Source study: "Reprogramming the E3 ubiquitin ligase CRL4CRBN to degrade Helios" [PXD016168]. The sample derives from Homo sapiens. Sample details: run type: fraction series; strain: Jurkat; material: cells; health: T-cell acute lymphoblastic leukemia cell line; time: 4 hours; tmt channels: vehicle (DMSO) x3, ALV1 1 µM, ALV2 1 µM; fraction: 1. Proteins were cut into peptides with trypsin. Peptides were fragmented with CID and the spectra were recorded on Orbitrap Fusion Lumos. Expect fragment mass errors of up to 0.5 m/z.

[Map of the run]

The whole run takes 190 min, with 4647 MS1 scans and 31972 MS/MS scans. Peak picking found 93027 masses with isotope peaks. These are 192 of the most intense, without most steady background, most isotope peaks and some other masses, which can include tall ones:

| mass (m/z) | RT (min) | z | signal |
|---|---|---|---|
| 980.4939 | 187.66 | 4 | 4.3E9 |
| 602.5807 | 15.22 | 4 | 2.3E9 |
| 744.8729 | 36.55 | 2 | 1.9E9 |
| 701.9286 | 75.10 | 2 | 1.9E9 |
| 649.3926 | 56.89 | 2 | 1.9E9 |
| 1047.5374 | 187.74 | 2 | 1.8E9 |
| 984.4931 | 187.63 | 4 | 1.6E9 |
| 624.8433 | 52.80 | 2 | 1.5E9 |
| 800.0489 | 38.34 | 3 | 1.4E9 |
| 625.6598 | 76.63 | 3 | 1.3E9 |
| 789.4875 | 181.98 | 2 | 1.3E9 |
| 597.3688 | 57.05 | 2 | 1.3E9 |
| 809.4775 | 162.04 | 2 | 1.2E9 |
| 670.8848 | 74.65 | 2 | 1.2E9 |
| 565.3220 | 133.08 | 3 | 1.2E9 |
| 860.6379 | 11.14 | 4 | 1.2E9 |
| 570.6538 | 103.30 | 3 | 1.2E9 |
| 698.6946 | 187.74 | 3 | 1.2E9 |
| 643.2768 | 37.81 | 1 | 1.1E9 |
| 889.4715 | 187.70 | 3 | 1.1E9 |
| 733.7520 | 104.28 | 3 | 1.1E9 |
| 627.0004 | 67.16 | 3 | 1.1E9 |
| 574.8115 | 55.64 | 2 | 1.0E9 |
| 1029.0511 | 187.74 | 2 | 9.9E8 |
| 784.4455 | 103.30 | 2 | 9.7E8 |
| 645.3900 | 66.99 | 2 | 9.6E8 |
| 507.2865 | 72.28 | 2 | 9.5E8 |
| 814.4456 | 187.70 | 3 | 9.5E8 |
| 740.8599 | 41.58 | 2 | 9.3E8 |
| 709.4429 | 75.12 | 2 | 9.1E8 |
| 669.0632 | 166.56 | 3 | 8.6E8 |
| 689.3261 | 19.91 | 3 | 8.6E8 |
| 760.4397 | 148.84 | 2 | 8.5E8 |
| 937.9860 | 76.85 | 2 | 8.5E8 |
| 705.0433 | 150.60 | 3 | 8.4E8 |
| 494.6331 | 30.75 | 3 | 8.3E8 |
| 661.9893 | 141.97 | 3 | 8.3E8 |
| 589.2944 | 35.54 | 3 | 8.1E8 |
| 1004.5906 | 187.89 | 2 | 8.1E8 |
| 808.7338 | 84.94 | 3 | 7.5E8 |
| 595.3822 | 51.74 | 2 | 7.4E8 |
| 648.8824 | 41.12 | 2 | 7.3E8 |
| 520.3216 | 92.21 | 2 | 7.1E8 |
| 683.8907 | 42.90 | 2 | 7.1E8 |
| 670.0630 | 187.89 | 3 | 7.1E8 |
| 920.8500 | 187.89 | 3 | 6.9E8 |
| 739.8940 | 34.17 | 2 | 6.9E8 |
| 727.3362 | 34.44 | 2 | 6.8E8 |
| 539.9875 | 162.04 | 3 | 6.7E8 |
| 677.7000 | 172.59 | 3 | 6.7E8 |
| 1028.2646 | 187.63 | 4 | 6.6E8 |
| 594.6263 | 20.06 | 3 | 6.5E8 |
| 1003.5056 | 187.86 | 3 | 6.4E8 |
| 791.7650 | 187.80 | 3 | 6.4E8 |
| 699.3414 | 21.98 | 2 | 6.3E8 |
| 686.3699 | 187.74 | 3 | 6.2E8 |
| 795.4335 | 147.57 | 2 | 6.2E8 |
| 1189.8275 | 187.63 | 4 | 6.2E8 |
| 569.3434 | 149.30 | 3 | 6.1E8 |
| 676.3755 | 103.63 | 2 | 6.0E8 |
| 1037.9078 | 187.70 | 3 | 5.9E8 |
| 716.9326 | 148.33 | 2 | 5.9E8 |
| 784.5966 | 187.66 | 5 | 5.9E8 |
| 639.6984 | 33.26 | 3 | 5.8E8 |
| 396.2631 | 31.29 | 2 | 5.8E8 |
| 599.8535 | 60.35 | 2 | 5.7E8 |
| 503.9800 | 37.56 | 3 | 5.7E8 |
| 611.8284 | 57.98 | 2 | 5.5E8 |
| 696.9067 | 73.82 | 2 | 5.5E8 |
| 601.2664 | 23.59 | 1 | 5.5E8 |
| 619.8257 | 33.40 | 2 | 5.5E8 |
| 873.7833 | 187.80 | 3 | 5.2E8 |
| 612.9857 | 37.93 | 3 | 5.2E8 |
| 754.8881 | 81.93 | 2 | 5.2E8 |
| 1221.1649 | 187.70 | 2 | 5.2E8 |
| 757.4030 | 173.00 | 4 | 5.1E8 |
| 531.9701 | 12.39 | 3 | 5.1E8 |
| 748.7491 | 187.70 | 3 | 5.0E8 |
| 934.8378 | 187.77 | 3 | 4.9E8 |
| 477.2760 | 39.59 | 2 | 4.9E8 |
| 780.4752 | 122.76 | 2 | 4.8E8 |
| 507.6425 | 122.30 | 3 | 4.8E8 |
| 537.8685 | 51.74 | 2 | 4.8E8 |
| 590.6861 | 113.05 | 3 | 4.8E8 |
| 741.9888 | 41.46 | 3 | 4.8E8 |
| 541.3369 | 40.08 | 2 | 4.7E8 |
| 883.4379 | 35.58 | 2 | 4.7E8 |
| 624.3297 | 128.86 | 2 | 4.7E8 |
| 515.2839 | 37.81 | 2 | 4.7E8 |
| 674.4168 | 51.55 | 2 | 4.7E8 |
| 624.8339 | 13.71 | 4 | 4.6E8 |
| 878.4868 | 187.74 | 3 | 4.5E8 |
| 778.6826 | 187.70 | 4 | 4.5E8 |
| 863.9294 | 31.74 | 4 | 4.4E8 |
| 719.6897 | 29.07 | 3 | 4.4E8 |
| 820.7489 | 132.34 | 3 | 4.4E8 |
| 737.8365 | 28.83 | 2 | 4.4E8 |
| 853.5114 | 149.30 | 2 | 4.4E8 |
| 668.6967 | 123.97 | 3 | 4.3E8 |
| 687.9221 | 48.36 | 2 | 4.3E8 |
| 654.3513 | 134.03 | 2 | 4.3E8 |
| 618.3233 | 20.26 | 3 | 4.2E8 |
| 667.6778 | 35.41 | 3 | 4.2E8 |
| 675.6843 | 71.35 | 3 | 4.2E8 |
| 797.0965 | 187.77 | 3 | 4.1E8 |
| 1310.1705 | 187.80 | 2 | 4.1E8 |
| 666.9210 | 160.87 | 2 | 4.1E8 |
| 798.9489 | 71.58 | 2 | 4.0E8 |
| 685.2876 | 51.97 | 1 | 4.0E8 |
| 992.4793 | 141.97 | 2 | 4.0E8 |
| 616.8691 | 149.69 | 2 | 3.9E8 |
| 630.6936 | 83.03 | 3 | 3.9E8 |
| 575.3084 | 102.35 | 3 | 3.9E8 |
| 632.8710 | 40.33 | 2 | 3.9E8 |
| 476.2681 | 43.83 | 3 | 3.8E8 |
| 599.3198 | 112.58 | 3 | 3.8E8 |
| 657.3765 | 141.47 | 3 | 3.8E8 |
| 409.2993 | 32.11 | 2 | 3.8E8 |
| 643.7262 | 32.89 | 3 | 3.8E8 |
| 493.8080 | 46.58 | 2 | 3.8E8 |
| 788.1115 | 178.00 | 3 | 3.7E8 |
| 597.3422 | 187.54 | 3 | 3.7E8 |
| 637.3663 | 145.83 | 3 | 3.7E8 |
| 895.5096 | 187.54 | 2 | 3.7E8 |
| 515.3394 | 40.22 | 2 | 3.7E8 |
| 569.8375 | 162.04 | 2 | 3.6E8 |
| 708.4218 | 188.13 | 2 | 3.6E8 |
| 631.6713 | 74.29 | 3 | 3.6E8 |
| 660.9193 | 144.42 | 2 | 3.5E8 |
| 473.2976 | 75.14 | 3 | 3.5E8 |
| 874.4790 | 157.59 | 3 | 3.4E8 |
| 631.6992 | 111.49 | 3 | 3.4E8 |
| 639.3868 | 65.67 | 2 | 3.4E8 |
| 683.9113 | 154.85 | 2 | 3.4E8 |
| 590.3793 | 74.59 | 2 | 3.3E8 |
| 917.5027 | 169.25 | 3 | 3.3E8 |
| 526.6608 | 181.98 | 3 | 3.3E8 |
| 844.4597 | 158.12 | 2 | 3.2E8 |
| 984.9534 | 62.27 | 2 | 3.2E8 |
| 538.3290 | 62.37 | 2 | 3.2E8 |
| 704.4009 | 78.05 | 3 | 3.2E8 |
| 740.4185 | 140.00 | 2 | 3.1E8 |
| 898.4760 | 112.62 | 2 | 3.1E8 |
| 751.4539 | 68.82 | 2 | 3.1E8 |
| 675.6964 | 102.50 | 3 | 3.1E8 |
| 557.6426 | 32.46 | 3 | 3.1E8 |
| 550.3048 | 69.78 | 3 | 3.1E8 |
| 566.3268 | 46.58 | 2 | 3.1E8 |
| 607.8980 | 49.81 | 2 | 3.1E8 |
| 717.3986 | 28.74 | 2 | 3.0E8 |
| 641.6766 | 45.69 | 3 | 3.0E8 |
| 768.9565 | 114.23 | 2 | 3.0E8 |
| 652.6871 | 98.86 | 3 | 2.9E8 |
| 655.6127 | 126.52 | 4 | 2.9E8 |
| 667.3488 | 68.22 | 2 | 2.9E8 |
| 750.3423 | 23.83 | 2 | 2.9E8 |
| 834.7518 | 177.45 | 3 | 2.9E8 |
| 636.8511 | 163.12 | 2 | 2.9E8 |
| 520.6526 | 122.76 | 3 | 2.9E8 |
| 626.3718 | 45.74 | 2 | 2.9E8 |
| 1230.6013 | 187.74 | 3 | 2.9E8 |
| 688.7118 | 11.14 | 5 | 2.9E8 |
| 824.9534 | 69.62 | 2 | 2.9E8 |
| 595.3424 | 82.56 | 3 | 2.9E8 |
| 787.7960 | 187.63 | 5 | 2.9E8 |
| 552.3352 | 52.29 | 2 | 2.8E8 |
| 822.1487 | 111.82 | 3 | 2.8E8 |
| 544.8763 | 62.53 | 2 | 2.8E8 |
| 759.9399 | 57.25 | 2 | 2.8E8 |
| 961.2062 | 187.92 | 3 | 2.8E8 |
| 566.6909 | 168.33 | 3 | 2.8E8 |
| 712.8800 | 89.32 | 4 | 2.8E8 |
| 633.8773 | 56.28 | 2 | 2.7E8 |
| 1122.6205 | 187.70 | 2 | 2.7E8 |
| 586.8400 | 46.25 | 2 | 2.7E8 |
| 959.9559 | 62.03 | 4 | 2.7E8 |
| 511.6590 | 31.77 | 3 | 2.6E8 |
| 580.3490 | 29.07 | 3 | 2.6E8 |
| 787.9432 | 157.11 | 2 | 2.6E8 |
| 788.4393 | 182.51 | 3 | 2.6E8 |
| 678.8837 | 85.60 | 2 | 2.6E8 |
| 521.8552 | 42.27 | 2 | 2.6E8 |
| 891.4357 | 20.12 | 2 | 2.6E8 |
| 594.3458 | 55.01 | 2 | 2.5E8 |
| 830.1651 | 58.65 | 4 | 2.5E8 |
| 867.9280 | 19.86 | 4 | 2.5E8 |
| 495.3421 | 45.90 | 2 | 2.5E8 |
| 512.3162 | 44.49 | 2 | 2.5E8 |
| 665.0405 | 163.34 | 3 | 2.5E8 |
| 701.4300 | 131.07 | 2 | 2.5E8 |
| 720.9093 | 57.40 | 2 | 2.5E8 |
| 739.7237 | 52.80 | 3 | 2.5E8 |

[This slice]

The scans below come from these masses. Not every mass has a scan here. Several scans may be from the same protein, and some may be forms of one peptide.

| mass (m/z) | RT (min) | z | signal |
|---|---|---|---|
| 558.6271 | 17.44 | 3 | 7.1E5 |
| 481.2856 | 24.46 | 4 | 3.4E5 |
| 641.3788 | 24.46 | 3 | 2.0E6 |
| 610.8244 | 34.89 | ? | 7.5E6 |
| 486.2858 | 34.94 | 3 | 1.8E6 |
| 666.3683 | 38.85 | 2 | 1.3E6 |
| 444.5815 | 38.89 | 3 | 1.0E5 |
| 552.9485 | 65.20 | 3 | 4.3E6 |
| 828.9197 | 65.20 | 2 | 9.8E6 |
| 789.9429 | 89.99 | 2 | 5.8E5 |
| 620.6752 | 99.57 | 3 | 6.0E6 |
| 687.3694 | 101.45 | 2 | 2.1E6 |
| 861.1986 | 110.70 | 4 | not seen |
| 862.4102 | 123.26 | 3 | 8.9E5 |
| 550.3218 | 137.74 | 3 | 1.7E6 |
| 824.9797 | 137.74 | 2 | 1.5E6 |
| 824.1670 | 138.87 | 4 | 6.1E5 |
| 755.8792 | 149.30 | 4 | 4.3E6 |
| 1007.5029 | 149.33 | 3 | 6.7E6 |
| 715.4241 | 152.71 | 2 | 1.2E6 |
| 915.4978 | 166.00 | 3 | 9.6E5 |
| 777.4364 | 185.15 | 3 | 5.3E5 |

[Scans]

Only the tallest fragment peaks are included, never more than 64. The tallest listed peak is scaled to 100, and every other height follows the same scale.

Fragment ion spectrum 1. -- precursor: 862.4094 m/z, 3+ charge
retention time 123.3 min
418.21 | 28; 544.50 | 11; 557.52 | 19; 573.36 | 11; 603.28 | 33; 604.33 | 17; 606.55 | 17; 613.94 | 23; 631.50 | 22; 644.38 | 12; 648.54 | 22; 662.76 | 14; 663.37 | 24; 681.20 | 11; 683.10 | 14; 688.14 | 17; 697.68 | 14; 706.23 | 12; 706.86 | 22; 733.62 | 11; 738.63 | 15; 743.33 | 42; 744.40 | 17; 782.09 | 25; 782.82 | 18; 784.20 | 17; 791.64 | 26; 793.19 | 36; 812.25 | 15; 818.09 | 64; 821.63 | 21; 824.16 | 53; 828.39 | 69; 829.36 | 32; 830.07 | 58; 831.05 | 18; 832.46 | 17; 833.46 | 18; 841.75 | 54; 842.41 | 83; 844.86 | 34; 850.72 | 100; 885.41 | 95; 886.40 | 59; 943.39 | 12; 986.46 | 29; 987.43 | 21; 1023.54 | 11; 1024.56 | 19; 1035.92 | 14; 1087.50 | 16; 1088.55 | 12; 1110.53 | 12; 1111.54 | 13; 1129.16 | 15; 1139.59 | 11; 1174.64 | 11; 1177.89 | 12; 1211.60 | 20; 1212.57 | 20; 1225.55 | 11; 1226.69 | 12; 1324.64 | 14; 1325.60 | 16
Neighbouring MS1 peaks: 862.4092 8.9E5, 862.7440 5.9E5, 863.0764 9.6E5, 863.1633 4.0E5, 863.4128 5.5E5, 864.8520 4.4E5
Matched peaks:
y4 418.21
y6 603.28
y8 828.39
y9 885.41
y10 986.46
y11 1087.50
y11++ 544.50
y12 1174.64
y13++ 631.50
y14++ 688.14
b3 573.36
b4 644.38
b9 1211.60
b10 1324.64
b14++ 850.72
b10-H3PO4 1226.69
b5 or y15-H2O++ 743.33
prec-H3PO4+++ 830.07
y6 13C 604.33
y8 13C 829.36
y9 13C 886.40
y10 13C 987.43
y11 13C 1088.55
b9 13C 1212.57
Call: [TMT6plex]-MVLAVS[Phospho]DGELSSTTGPQGQGEGR
Estimated confidence: strong

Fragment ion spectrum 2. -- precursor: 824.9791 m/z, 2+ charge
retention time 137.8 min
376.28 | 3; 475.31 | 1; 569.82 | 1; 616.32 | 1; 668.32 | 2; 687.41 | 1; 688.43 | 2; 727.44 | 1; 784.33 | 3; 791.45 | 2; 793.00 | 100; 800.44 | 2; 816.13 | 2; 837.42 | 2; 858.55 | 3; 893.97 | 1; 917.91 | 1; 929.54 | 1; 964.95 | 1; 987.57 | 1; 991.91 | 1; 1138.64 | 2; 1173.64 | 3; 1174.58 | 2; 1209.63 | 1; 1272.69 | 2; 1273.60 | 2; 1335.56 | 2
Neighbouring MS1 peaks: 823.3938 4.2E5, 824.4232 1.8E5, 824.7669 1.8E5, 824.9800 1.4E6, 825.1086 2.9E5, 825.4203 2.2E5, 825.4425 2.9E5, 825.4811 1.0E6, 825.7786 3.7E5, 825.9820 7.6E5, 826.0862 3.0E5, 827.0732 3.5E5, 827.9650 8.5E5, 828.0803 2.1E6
Matched peaks:
y1 376.28
y2 475.31
y4 688.43
y6 858.55
y8 1173.64
b9 1273.60
Call: [TMT6plex]-M[Oxidation]VWEGLNVVK[TMT6plex]
Estimated confidence: strong

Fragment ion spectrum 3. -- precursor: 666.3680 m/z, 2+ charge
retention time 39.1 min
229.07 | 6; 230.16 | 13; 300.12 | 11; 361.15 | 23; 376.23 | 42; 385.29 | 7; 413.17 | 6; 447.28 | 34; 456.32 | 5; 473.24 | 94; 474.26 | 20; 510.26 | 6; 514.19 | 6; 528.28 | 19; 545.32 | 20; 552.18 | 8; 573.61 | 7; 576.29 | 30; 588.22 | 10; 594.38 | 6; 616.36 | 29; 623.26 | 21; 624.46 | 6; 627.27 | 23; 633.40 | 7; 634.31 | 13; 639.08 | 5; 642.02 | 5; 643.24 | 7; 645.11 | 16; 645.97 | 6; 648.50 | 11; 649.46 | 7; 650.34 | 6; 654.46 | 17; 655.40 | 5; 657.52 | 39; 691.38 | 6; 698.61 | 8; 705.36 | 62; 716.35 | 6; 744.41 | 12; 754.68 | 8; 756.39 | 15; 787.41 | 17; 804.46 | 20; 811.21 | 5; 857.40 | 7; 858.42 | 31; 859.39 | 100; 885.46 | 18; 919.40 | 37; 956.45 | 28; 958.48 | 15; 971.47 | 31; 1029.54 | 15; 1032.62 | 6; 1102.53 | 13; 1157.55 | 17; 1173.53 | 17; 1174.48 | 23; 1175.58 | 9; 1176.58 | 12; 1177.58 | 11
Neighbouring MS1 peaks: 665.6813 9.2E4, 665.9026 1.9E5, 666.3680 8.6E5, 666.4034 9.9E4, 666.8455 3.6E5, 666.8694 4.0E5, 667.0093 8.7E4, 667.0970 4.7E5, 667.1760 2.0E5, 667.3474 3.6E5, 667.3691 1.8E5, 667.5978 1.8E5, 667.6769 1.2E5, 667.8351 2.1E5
Matched peaks:
y1 376.23
y2 447.28
y3 576.29
y4 705.36
y5 804.46
y6 919.40
y7 1032.62
b2 229.07
b3 300.12
b4 413.17
b5 528.28
b6 627.27
b7 756.39
b8 885.46
b9 956.45
y5-NH3 787.41
b5-H2O 510.26
a4 385.29
a8 857.40
prec-H2O++ 657.52
Call: VEAIDVEEAK[TMT6plex]
Estimated confidence: very strong

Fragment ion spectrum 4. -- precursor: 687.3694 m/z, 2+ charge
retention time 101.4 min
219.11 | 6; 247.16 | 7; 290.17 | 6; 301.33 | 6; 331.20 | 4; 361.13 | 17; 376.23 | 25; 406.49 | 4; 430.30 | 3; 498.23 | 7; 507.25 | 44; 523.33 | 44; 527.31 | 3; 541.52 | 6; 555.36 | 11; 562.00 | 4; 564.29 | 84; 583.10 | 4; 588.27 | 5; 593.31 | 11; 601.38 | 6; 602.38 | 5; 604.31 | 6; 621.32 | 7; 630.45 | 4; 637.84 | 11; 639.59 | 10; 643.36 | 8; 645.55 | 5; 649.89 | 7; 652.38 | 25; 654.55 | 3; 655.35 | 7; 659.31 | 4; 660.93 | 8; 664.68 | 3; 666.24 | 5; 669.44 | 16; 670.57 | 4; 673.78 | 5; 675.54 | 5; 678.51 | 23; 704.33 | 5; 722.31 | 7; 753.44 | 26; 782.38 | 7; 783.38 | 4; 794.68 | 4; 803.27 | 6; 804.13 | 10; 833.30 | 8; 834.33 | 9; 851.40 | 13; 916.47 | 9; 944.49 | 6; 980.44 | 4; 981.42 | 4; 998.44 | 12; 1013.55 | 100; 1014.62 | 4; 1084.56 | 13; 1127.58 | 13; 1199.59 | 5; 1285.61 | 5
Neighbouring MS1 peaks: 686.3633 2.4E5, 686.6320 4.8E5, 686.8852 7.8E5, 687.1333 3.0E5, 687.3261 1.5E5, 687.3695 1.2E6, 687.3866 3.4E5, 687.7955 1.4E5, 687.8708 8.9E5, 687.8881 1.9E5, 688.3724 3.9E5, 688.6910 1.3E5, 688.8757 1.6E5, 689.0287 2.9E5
Matched peaks:
y1 376.23
y2 523.33
y3 652.38
y4 753.44
y5 916.47
y6 1013.55
y6++ 507.25
y7 1127.58
y7++ 564.29
y8++ 637.84
b2 247.16
b3 361.13
b5 621.32
b6 722.31
b7 851.40
b8 998.44
y7-H2O++ 555.36
b5-NH3 604.31
b6-H2O 704.33
b7-H2O 833.30
b7-NH3 834.33
b8-H2O 980.44
b8-NH3 981.42
a2 219.11
a4 430.30
a5 593.31
prec-H2O++ 678.51
y6 13C 1014.62
Call: VFNPYTEFK[TMT6plex]
Estimated confidence: very strong

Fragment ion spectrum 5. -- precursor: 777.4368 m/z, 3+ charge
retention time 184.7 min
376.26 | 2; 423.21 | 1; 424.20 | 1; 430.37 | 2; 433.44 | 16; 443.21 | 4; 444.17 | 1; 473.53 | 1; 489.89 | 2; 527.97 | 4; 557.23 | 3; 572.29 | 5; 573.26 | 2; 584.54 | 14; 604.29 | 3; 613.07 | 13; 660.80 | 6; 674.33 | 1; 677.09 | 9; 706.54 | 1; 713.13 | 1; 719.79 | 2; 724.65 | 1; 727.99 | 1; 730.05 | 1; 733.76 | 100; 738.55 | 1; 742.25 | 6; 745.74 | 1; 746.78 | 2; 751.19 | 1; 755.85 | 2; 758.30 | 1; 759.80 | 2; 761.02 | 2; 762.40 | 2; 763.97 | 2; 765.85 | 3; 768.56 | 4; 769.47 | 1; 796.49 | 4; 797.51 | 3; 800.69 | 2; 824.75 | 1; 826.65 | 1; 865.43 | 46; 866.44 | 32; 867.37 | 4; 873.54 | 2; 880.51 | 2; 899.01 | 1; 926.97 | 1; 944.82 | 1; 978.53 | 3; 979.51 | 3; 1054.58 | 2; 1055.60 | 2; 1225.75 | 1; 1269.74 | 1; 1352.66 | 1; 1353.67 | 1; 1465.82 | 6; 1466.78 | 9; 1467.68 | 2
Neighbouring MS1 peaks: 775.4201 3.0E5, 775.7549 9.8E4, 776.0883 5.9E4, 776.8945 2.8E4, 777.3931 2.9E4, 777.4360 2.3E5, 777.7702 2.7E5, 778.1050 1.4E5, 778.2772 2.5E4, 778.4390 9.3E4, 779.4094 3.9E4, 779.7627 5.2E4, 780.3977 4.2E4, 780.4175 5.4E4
Matched peaks:
y5 443.21
y6 572.29
y9 865.43
y9++ 433.44
y10 978.53
b6 796.49
b8++ 527.97
b9++ 584.54
b10++ 613.07
b11++ 677.09
b12 1465.82
b12++ 733.76
y5 13C 444.17
b6 13C 797.51
y9 13C 866.44
Call: [TMT6plex]-SLPLGVEELGQLPPVEGPGGR
Estimated confidence: strong

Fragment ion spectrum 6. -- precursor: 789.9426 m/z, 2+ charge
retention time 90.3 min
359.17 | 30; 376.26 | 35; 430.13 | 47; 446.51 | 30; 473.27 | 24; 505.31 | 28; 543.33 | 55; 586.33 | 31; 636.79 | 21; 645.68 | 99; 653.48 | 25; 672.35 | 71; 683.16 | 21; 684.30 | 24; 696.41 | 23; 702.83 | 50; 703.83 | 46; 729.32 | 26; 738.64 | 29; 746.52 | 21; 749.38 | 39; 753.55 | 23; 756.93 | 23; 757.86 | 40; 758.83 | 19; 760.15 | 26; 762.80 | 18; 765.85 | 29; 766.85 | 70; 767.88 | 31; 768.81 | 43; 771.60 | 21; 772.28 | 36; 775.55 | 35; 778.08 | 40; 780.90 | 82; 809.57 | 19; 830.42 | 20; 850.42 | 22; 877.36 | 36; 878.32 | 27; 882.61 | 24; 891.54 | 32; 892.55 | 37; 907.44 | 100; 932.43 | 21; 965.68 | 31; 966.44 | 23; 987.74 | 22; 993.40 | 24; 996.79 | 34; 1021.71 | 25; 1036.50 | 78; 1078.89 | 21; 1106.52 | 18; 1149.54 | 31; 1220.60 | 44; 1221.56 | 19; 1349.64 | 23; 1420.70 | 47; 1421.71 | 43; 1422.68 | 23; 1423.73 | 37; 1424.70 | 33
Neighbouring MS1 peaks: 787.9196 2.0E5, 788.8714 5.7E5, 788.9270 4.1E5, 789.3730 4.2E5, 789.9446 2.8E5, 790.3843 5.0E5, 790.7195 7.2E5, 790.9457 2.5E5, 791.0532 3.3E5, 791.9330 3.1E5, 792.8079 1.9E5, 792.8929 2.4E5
Matched peaks: none made
Call: not identified

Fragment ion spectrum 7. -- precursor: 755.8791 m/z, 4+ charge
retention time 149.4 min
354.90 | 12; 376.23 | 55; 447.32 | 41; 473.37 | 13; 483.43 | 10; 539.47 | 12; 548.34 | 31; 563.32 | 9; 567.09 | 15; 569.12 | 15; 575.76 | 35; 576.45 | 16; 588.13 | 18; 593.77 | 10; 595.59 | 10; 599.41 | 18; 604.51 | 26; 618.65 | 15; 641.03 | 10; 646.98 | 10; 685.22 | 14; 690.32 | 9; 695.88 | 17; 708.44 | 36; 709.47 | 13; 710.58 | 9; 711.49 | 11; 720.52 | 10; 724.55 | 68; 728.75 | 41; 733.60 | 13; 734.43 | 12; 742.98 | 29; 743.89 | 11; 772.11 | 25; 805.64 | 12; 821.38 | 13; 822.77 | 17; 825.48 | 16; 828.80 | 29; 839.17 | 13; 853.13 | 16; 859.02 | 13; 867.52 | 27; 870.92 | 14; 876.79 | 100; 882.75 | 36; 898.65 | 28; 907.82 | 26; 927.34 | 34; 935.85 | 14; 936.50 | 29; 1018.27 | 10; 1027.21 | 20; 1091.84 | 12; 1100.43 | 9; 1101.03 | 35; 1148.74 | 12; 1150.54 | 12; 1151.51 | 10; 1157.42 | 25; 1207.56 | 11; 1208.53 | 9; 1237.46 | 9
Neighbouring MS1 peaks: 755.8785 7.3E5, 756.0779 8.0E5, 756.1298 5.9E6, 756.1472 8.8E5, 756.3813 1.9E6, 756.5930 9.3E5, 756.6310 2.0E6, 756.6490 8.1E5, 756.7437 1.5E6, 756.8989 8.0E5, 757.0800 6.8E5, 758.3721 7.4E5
Matched peaks:
y1 376.23
y2 447.32
y3 548.34
y4 708.44
y4++ 354.90
y5 821.38
y13++ 859.02
y14++ 907.82
y15++ 935.85
b6 563.32
b10++ 483.43
b12 1150.54
b12++ 575.76
b13 1207.56
b13++ 604.51
b21++ 1027.21
b22++ 1100.43
b23++ 1157.42
b24++ 1237.46
y4 13C 709.47
b12 13C 1151.51
b13 13C 1208.53
Call: HTGPGILSMANAGPNTNGSQFFIC[Carbamidomethyl]TAK[TMT6plex]
Estimated confidence: strong

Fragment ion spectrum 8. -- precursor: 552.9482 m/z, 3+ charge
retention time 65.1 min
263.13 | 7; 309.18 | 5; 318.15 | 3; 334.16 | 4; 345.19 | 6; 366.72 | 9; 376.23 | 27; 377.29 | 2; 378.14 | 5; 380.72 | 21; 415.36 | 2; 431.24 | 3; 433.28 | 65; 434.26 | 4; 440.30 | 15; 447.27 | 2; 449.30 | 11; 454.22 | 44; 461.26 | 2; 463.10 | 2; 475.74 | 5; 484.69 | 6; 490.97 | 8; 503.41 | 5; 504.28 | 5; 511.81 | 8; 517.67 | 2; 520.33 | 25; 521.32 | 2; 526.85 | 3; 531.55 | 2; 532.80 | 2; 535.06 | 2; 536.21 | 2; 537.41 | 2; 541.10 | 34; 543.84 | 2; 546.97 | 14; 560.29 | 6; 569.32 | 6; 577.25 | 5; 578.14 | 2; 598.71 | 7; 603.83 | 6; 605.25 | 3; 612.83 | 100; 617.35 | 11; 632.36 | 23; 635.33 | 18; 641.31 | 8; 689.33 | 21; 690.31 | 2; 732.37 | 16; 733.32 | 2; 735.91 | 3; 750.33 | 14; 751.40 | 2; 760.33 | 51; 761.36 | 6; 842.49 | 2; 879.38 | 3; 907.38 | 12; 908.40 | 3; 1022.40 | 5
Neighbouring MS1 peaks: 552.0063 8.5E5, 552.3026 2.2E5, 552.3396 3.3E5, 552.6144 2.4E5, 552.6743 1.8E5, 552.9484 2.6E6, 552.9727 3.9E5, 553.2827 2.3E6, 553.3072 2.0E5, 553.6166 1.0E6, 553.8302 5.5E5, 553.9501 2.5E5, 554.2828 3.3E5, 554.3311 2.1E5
Matched peaks:
y1 376.23
y2 433.28
y3 520.33
y4 635.33
y4++ 318.15
y5 750.33
y6++ 449.30
y7++ 484.69
b2 447.27
b3 560.29
b4 689.33
b5 760.33
b5++ 380.72
b6 907.38
b6++ 454.22
b7 1022.40
b7++ 511.81
b8++ 569.32
b9++ 612.83
b10++ 641.31
y4-H2O 617.35
y5-H2O++ 366.72
y6-H2O++ 440.30
b10-H2O++ 632.36
y5-H2O or a5 732.37
prec-H2O+++ 546.97
y1 13C 377.29
y2 13C 434.26
y3 13C 521.32
b4 13C 690.31
y5 13C 751.40
b5 13C 761.36
b6 13C 908.40
Call: [TMT6plex]-GC[Carbamidomethyl]IEAFDDSGK[TMT6plex]
Estimated confidence: very strong

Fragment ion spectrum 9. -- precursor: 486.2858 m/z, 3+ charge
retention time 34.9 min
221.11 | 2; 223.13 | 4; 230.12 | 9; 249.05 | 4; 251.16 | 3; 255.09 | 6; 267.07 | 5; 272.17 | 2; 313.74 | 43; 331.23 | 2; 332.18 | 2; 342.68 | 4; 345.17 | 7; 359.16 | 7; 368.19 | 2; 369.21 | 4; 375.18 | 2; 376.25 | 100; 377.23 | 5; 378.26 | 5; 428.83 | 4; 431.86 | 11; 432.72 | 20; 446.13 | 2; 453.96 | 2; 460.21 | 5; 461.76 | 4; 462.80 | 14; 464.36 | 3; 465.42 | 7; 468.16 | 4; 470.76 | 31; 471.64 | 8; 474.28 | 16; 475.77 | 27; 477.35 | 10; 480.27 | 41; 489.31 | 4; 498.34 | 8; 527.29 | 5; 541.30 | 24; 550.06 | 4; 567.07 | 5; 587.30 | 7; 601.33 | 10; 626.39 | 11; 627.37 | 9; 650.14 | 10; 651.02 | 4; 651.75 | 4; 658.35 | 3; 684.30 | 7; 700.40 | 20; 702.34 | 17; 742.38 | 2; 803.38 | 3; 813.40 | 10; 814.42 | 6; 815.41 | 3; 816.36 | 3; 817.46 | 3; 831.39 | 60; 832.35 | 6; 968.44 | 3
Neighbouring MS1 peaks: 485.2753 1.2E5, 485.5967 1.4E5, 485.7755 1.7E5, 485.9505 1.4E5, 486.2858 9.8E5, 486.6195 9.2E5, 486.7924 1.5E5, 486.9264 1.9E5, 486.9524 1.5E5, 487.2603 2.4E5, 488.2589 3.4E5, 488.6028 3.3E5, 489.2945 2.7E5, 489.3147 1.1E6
Matched peaks:
y1 376.25
y2 489.31
y3 626.39
y3++ 313.74
y4++ 378.26
y5++ 428.83
b1 359.16
b3 601.33
b4 702.34
b5 831.39
b6 968.44
b4-H2O 684.30
b5-H2O 813.40
b6-H2O++ 475.77
a1 331.23
a2 460.21
prec-H2O+++ 480.27
y1 13C 377.23
b5-H2O 13C 814.42
b5 13C 832.35
Call: [TMT6plex]-EELTEHIK[TMT6plex]
Estimated confidence: very strong

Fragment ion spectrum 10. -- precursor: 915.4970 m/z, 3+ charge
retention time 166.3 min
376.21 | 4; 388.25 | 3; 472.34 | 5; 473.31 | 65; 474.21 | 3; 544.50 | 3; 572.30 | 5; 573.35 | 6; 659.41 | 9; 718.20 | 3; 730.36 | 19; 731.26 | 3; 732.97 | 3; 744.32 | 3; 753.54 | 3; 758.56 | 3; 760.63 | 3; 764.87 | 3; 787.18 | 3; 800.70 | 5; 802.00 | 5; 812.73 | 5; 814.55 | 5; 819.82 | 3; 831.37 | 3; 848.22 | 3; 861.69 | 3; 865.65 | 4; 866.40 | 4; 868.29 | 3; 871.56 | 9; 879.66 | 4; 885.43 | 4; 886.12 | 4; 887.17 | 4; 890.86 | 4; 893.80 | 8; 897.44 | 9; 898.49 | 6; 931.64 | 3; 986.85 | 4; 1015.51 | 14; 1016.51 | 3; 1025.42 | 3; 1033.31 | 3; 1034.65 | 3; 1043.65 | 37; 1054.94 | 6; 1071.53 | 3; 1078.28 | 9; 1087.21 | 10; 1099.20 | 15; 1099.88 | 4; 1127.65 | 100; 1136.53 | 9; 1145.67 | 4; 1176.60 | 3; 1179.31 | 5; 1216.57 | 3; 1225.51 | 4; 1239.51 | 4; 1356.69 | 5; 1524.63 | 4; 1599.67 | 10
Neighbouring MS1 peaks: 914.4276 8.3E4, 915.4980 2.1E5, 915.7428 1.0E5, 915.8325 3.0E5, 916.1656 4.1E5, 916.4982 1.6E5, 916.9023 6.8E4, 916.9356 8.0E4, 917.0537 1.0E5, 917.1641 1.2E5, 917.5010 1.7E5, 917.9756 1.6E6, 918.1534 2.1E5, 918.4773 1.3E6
Matched peaks:
y1 376.21
y2 473.31
y4 659.41
y8 1145.67
y8++ 573.35
y12++ 760.63
y14++ 865.65
y21++ 1179.31
b2 388.25
b6 730.36
b9 1015.51
b11 1225.51
b14++ 764.87
b15 1599.67
b21++ 1136.53
b8-NH3 897.44
y18++ or b19++ 1043.65
y19-H2O++ or b20-H2O++ 1078.28
y19++ or b20++ 1087.21
b21-H2O++ or y8-H2O 1127.65
y2 13C 474.21
b6 13C 731.26
b8-NH3 13C 898.49
b9 13C 1016.51
Call: [TMT6plex]-SAPSSAPSTPLSTDAPEFLSVPK[TMT6plex]
Estimated confidence: strong

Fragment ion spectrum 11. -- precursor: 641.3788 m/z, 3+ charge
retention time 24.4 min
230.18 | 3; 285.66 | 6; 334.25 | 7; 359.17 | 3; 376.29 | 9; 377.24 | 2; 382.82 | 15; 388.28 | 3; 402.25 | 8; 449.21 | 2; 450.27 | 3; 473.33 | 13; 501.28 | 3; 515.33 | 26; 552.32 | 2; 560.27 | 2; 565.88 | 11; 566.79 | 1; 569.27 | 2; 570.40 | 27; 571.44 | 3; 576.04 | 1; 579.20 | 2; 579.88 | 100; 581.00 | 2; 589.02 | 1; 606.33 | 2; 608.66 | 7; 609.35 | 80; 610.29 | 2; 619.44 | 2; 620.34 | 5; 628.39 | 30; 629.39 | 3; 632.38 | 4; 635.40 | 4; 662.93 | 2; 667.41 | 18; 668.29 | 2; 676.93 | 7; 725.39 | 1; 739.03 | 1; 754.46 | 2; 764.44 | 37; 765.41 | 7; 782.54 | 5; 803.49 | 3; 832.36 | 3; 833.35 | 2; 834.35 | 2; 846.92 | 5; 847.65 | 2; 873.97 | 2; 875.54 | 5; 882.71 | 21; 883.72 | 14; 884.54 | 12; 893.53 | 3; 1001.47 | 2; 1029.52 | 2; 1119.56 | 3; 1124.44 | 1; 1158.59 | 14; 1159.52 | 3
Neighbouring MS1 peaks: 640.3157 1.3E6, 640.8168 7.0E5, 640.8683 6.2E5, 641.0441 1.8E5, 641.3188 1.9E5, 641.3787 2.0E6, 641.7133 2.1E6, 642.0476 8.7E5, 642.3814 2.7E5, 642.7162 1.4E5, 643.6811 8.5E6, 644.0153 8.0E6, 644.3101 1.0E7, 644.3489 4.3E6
Matched peaks:
y1 376.29
y2 473.33
y3 570.40
y3++ 285.66
y4 667.41
y4++ 334.25
y5 764.44
y5++ 382.82
y6 893.53
y8 1119.56
y10++ 782.54
b1 359.17
b3 803.49
b3++ 402.25
b5++ 515.33
b6 1158.59
b6++ 579.88
b7++ 628.39
b8++ 676.93
y6-H2O 875.54
prec-H2O+++ 635.40
y1 13C 377.24
y3 13C 571.44
y4 13C 668.29
y5 13C 765.41
b6 13C 1159.52
Call: [TMT6plex]-ESK[TMT6plex]PEEPPPPK[TMT6plex]
Estimated confidence: very strong

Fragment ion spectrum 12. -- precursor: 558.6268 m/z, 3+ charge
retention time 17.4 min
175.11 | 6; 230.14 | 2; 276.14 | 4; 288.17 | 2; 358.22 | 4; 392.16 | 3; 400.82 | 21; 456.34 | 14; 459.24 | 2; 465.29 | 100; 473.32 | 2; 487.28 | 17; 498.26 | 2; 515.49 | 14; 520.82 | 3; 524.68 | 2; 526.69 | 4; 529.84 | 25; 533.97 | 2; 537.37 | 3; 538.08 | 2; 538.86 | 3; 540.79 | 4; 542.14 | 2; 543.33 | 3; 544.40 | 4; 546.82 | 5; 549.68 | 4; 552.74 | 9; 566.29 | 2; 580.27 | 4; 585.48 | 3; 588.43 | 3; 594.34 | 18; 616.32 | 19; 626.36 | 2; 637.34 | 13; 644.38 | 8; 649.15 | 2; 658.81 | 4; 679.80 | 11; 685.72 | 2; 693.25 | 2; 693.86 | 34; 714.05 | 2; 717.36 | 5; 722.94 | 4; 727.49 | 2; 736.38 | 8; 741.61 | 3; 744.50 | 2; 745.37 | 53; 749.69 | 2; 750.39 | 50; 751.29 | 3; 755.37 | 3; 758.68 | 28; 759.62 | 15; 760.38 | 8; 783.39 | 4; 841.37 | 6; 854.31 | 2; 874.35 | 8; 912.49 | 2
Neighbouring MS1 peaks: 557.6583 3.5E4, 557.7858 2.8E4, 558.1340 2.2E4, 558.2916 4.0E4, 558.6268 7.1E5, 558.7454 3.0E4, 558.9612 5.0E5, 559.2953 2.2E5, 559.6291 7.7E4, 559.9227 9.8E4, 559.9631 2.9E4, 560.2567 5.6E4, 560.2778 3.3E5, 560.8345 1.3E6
Matched peaks:
y1 175.11
y2 288.17
y5 644.38
y6++ 400.82
y7++ 465.29
y8++ 529.84
y9++ 594.34
y10++ 658.81
b1 358.22
b2 487.28
b3 616.32
b4 745.37
b5 874.35
b7++ 580.27
b8++ 637.34
b9++ 693.86
b10++ 750.39
y5-H2O 626.36
y7-H2O++ 456.34
a4 717.36
y4 or b6++ 515.49
prec-H2O+++ 552.74
Call: [TMT6plex]-QEEEERENLLR
Estimated confidence: very strong

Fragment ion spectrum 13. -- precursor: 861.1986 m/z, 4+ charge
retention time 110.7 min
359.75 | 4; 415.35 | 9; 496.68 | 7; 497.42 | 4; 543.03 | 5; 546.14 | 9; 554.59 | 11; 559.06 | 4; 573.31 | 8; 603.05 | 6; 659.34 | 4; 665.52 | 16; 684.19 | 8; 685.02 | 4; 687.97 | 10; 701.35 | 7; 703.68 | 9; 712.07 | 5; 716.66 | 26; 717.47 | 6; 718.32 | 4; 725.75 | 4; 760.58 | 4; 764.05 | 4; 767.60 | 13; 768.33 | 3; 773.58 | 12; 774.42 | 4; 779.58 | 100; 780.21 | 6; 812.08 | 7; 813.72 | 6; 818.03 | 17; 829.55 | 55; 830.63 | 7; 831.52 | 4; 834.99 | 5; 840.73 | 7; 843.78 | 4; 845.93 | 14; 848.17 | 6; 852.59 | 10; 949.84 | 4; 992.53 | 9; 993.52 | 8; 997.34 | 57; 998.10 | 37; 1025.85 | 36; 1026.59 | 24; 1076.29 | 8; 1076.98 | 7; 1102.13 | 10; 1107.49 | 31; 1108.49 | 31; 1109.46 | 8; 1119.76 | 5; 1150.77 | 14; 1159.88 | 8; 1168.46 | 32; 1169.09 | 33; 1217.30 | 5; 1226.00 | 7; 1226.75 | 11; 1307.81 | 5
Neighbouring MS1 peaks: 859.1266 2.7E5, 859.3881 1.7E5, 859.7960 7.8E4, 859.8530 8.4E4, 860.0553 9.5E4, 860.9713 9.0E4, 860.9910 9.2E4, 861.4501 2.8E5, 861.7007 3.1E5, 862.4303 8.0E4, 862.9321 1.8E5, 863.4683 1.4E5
Matched peaks:
y19++ 997.34
y20++ 1025.85
y21++ 1076.29
y22++ 1119.76
y23++ 1168.46
y23+++ 779.58
b3 573.31
b4 701.35
b5 829.55
b5++ 415.35
b6 992.53
b7++ 554.59
y20+++ or b4-NH3 684.19
b7 or b19++ 1107.49
b5 13C 830.63
Call: [TMT6plex]-QSQQQYDPSTGPPVQNAASLHTPLPQLPGR
Estimated confidence: strong

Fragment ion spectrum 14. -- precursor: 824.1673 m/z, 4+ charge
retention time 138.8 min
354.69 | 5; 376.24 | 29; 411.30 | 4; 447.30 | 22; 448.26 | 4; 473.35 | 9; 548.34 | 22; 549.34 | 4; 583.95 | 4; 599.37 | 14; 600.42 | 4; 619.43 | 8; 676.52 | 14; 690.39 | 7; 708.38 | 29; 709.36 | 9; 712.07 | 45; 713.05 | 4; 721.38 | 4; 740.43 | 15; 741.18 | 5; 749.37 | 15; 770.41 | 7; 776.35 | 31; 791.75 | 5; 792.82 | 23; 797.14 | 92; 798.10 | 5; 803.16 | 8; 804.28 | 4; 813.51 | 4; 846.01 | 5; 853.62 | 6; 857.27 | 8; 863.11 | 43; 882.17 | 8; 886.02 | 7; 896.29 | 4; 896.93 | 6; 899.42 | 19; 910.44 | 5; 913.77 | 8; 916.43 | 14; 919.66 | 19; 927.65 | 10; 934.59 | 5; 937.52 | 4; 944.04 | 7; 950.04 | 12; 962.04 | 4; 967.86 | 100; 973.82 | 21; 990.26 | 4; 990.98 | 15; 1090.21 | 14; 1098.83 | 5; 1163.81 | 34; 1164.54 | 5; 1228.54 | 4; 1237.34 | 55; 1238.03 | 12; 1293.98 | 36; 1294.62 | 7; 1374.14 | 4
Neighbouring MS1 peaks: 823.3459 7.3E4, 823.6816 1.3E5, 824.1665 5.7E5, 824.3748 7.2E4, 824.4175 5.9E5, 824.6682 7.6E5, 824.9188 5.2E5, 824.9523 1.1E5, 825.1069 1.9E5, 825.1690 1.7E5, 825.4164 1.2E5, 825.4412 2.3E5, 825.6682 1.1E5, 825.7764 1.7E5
Compared with scan 7, this peptide measures about 273.15 Da heavier. The peaks in common include scan 7's y1, y2, y3, y4 and y4++. Moved by the same mass, divided by the ion's charge: scan 7's b21++ to 1163.81, b22++ to 1237.34, b23++ to 1293.98.
Matched peaks:
y1 376.24
y2 447.30
y3 548.34
y4 708.38
y4++ 354.69
y5++ 411.30
b16++ 896.93
b20++ 1090.21
b21++ 1163.81
b22++ 1237.34
b23++ 1293.98
y4-H2O 690.39
y2 13C 448.26
y3 13C 549.34
y4 13C 709.36
Call: [TMT6plex]-HTGPGILS[Formyl]M[Oxidation]ANAGPNTNGSQFFIC[Carbamidomethyl]TAK[TMT6plex]
Estimated confidence: moderate

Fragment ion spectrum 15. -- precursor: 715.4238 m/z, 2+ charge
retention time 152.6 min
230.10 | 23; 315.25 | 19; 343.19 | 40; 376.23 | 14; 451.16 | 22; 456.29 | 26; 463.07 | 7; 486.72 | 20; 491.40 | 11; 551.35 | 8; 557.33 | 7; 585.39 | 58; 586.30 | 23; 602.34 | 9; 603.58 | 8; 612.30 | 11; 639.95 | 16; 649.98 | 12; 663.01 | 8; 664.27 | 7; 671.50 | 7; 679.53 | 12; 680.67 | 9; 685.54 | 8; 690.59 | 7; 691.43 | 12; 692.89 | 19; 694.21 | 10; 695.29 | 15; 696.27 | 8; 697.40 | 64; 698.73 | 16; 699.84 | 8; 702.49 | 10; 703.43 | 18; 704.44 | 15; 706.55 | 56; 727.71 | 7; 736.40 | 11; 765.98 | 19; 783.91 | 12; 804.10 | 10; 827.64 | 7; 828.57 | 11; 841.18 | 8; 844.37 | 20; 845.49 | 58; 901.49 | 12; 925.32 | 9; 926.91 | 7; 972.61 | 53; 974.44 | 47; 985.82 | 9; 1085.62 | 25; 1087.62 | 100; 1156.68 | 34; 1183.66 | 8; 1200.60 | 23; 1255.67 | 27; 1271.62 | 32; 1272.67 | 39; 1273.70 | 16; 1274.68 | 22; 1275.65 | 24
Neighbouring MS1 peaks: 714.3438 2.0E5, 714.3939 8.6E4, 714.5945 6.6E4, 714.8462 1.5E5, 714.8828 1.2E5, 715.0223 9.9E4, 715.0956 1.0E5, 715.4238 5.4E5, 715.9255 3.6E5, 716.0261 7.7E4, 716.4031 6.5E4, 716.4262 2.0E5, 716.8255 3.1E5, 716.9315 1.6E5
Matched peaks:
y6 586.30
y8 845.49
y9 974.44
y10 1087.62
b1 343.19
b2 456.29
b3 585.39
b5 844.37
b6 901.49
b7 972.61
b8 1085.62
b9 1156.68
b10 1255.67
a1 315.25
a3 557.33
prec-H2O++ 706.55
Call: [TMT6plex]-LLEQMGALAVR
Estimated confidence: very strong

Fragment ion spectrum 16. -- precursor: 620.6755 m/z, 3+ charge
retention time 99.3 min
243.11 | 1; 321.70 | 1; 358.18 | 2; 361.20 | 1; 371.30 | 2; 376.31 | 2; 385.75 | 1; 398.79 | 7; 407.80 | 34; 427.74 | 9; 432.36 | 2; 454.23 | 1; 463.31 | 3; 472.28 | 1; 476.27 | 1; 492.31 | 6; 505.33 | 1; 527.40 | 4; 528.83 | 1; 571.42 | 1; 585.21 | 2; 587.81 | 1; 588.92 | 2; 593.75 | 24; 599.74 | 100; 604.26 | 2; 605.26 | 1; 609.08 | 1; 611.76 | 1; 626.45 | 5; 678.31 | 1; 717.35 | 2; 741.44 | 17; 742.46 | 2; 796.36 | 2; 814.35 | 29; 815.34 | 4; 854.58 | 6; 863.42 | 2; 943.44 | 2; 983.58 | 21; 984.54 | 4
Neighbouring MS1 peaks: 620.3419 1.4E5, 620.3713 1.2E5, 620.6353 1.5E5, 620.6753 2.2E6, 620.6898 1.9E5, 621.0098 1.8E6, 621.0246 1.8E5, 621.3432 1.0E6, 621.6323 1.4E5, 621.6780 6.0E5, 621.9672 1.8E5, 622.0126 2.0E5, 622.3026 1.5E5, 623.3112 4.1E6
Matched peaks:
y7++ 585.21
b6 854.58
b6++ 427.74
Call: [TMT6plex]-M[Oxidation]EGAGYRVVFEK[TMT6plex]
Estimated confidence: weak

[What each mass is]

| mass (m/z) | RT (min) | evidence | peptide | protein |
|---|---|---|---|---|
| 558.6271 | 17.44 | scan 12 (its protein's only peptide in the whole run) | [TMT6plex]-QEEEERENLLR | DDX11 (or a close relative) (rests on one peptide) |
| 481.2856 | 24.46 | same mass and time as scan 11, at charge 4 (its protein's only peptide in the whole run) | [TMT6plex]-ESK[TMT6plex]PEEPPPPK[TMT6plex] | MEN1 (rests on one peptide) |
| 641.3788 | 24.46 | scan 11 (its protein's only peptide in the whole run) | [TMT6plex]-ESK[TMT6plex]PEEPPPPK[TMT6plex] | MEN1 (rests on one peptide) |
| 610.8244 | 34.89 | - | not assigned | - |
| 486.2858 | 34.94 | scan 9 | [TMT6plex]-EELTEHIK[TMT6plex] | MIA2 (or a close relative) |
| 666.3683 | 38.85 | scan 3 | VEAIDVEEAK[TMT6plex] | MCM4 |
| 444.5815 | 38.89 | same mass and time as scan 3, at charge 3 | VEAIDVEEAK[TMT6plex] | MCM4 |
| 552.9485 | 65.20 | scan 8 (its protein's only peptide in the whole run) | [TMT6plex]-GC[Carbamidomethyl]IEAFDDSGK[TMT6plex] | RASGRP2 (rests on one peptide) |
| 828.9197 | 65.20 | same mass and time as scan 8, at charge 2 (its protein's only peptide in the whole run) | [TMT6plex]-GC[Carbamidomethyl]IEAFDDSGK[TMT6plex] | RASGRP2 (rests on one peptide) |
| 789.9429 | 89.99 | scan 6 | not assigned | - |
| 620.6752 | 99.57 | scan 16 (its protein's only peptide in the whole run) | [TMT6plex]-M[Oxidation]EGAGYRVVFEK[TMT6plex] (only a guess) | TBC1D17, if the peptide is right (rests on one peptide) |
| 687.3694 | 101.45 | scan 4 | VFNPYTEFK[TMT6plex] | EFHD2 |
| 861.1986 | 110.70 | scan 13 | [TMT6plex]-QSQQQYDPSTGPPVQNAASLHTPLPQLPGR | EP400 |
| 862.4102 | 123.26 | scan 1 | [TMT6plex]-MVLAVS[Phospho]DGELSSTTGPQGQGEGR | RGS14 |
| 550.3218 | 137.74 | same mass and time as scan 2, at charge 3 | [TMT6plex]-M[Oxidation]VWEGLNVVK[TMT6plex] | NME1 (or a close relative) |
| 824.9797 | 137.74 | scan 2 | [TMT6plex]-M[Oxidation]VWEGLNVVK[TMT6plex] | NME1 (or a close relative) |
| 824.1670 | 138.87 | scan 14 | [TMT6plex]-HTGPGILS[Formyl]M[Oxidation]ANAGPNTNGSQFFIC[Carbamidomethyl]TAK[TMT6plex] (uncertain) | PPIA, if the peptide is right |
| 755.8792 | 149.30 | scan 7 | HTGPGILSMANAGPNTNGSQFFIC[Carbamidomethyl]TAK[TMT6plex] | PPIA |
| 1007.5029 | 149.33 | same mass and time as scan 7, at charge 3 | HTGPGILSMANAGPNTNGSQFFIC[Carbamidomethyl]TAK[TMT6plex] | PPIA |
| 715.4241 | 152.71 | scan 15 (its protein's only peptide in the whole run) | [TMT6plex]-LLEQMGALAVR | ZBED3 (rests on one peptide) |
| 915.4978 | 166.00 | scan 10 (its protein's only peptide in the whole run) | [TMT6plex]-SAPSSAPSTPLSTDAPEFLSVPK[TMT6plex] | PITPNC1 (rests on one peptide) |
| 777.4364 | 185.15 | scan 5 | [TMT6plex]-SLPLGVEELGQLPPVEGPGGR | RGS14 |

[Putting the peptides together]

- Scans 1 and 5: 2 peptides of Regulator of G-protein signaling 14 (RGS14, O43566). These scans cover residues 15-37 and 218-238 of its 566 residues.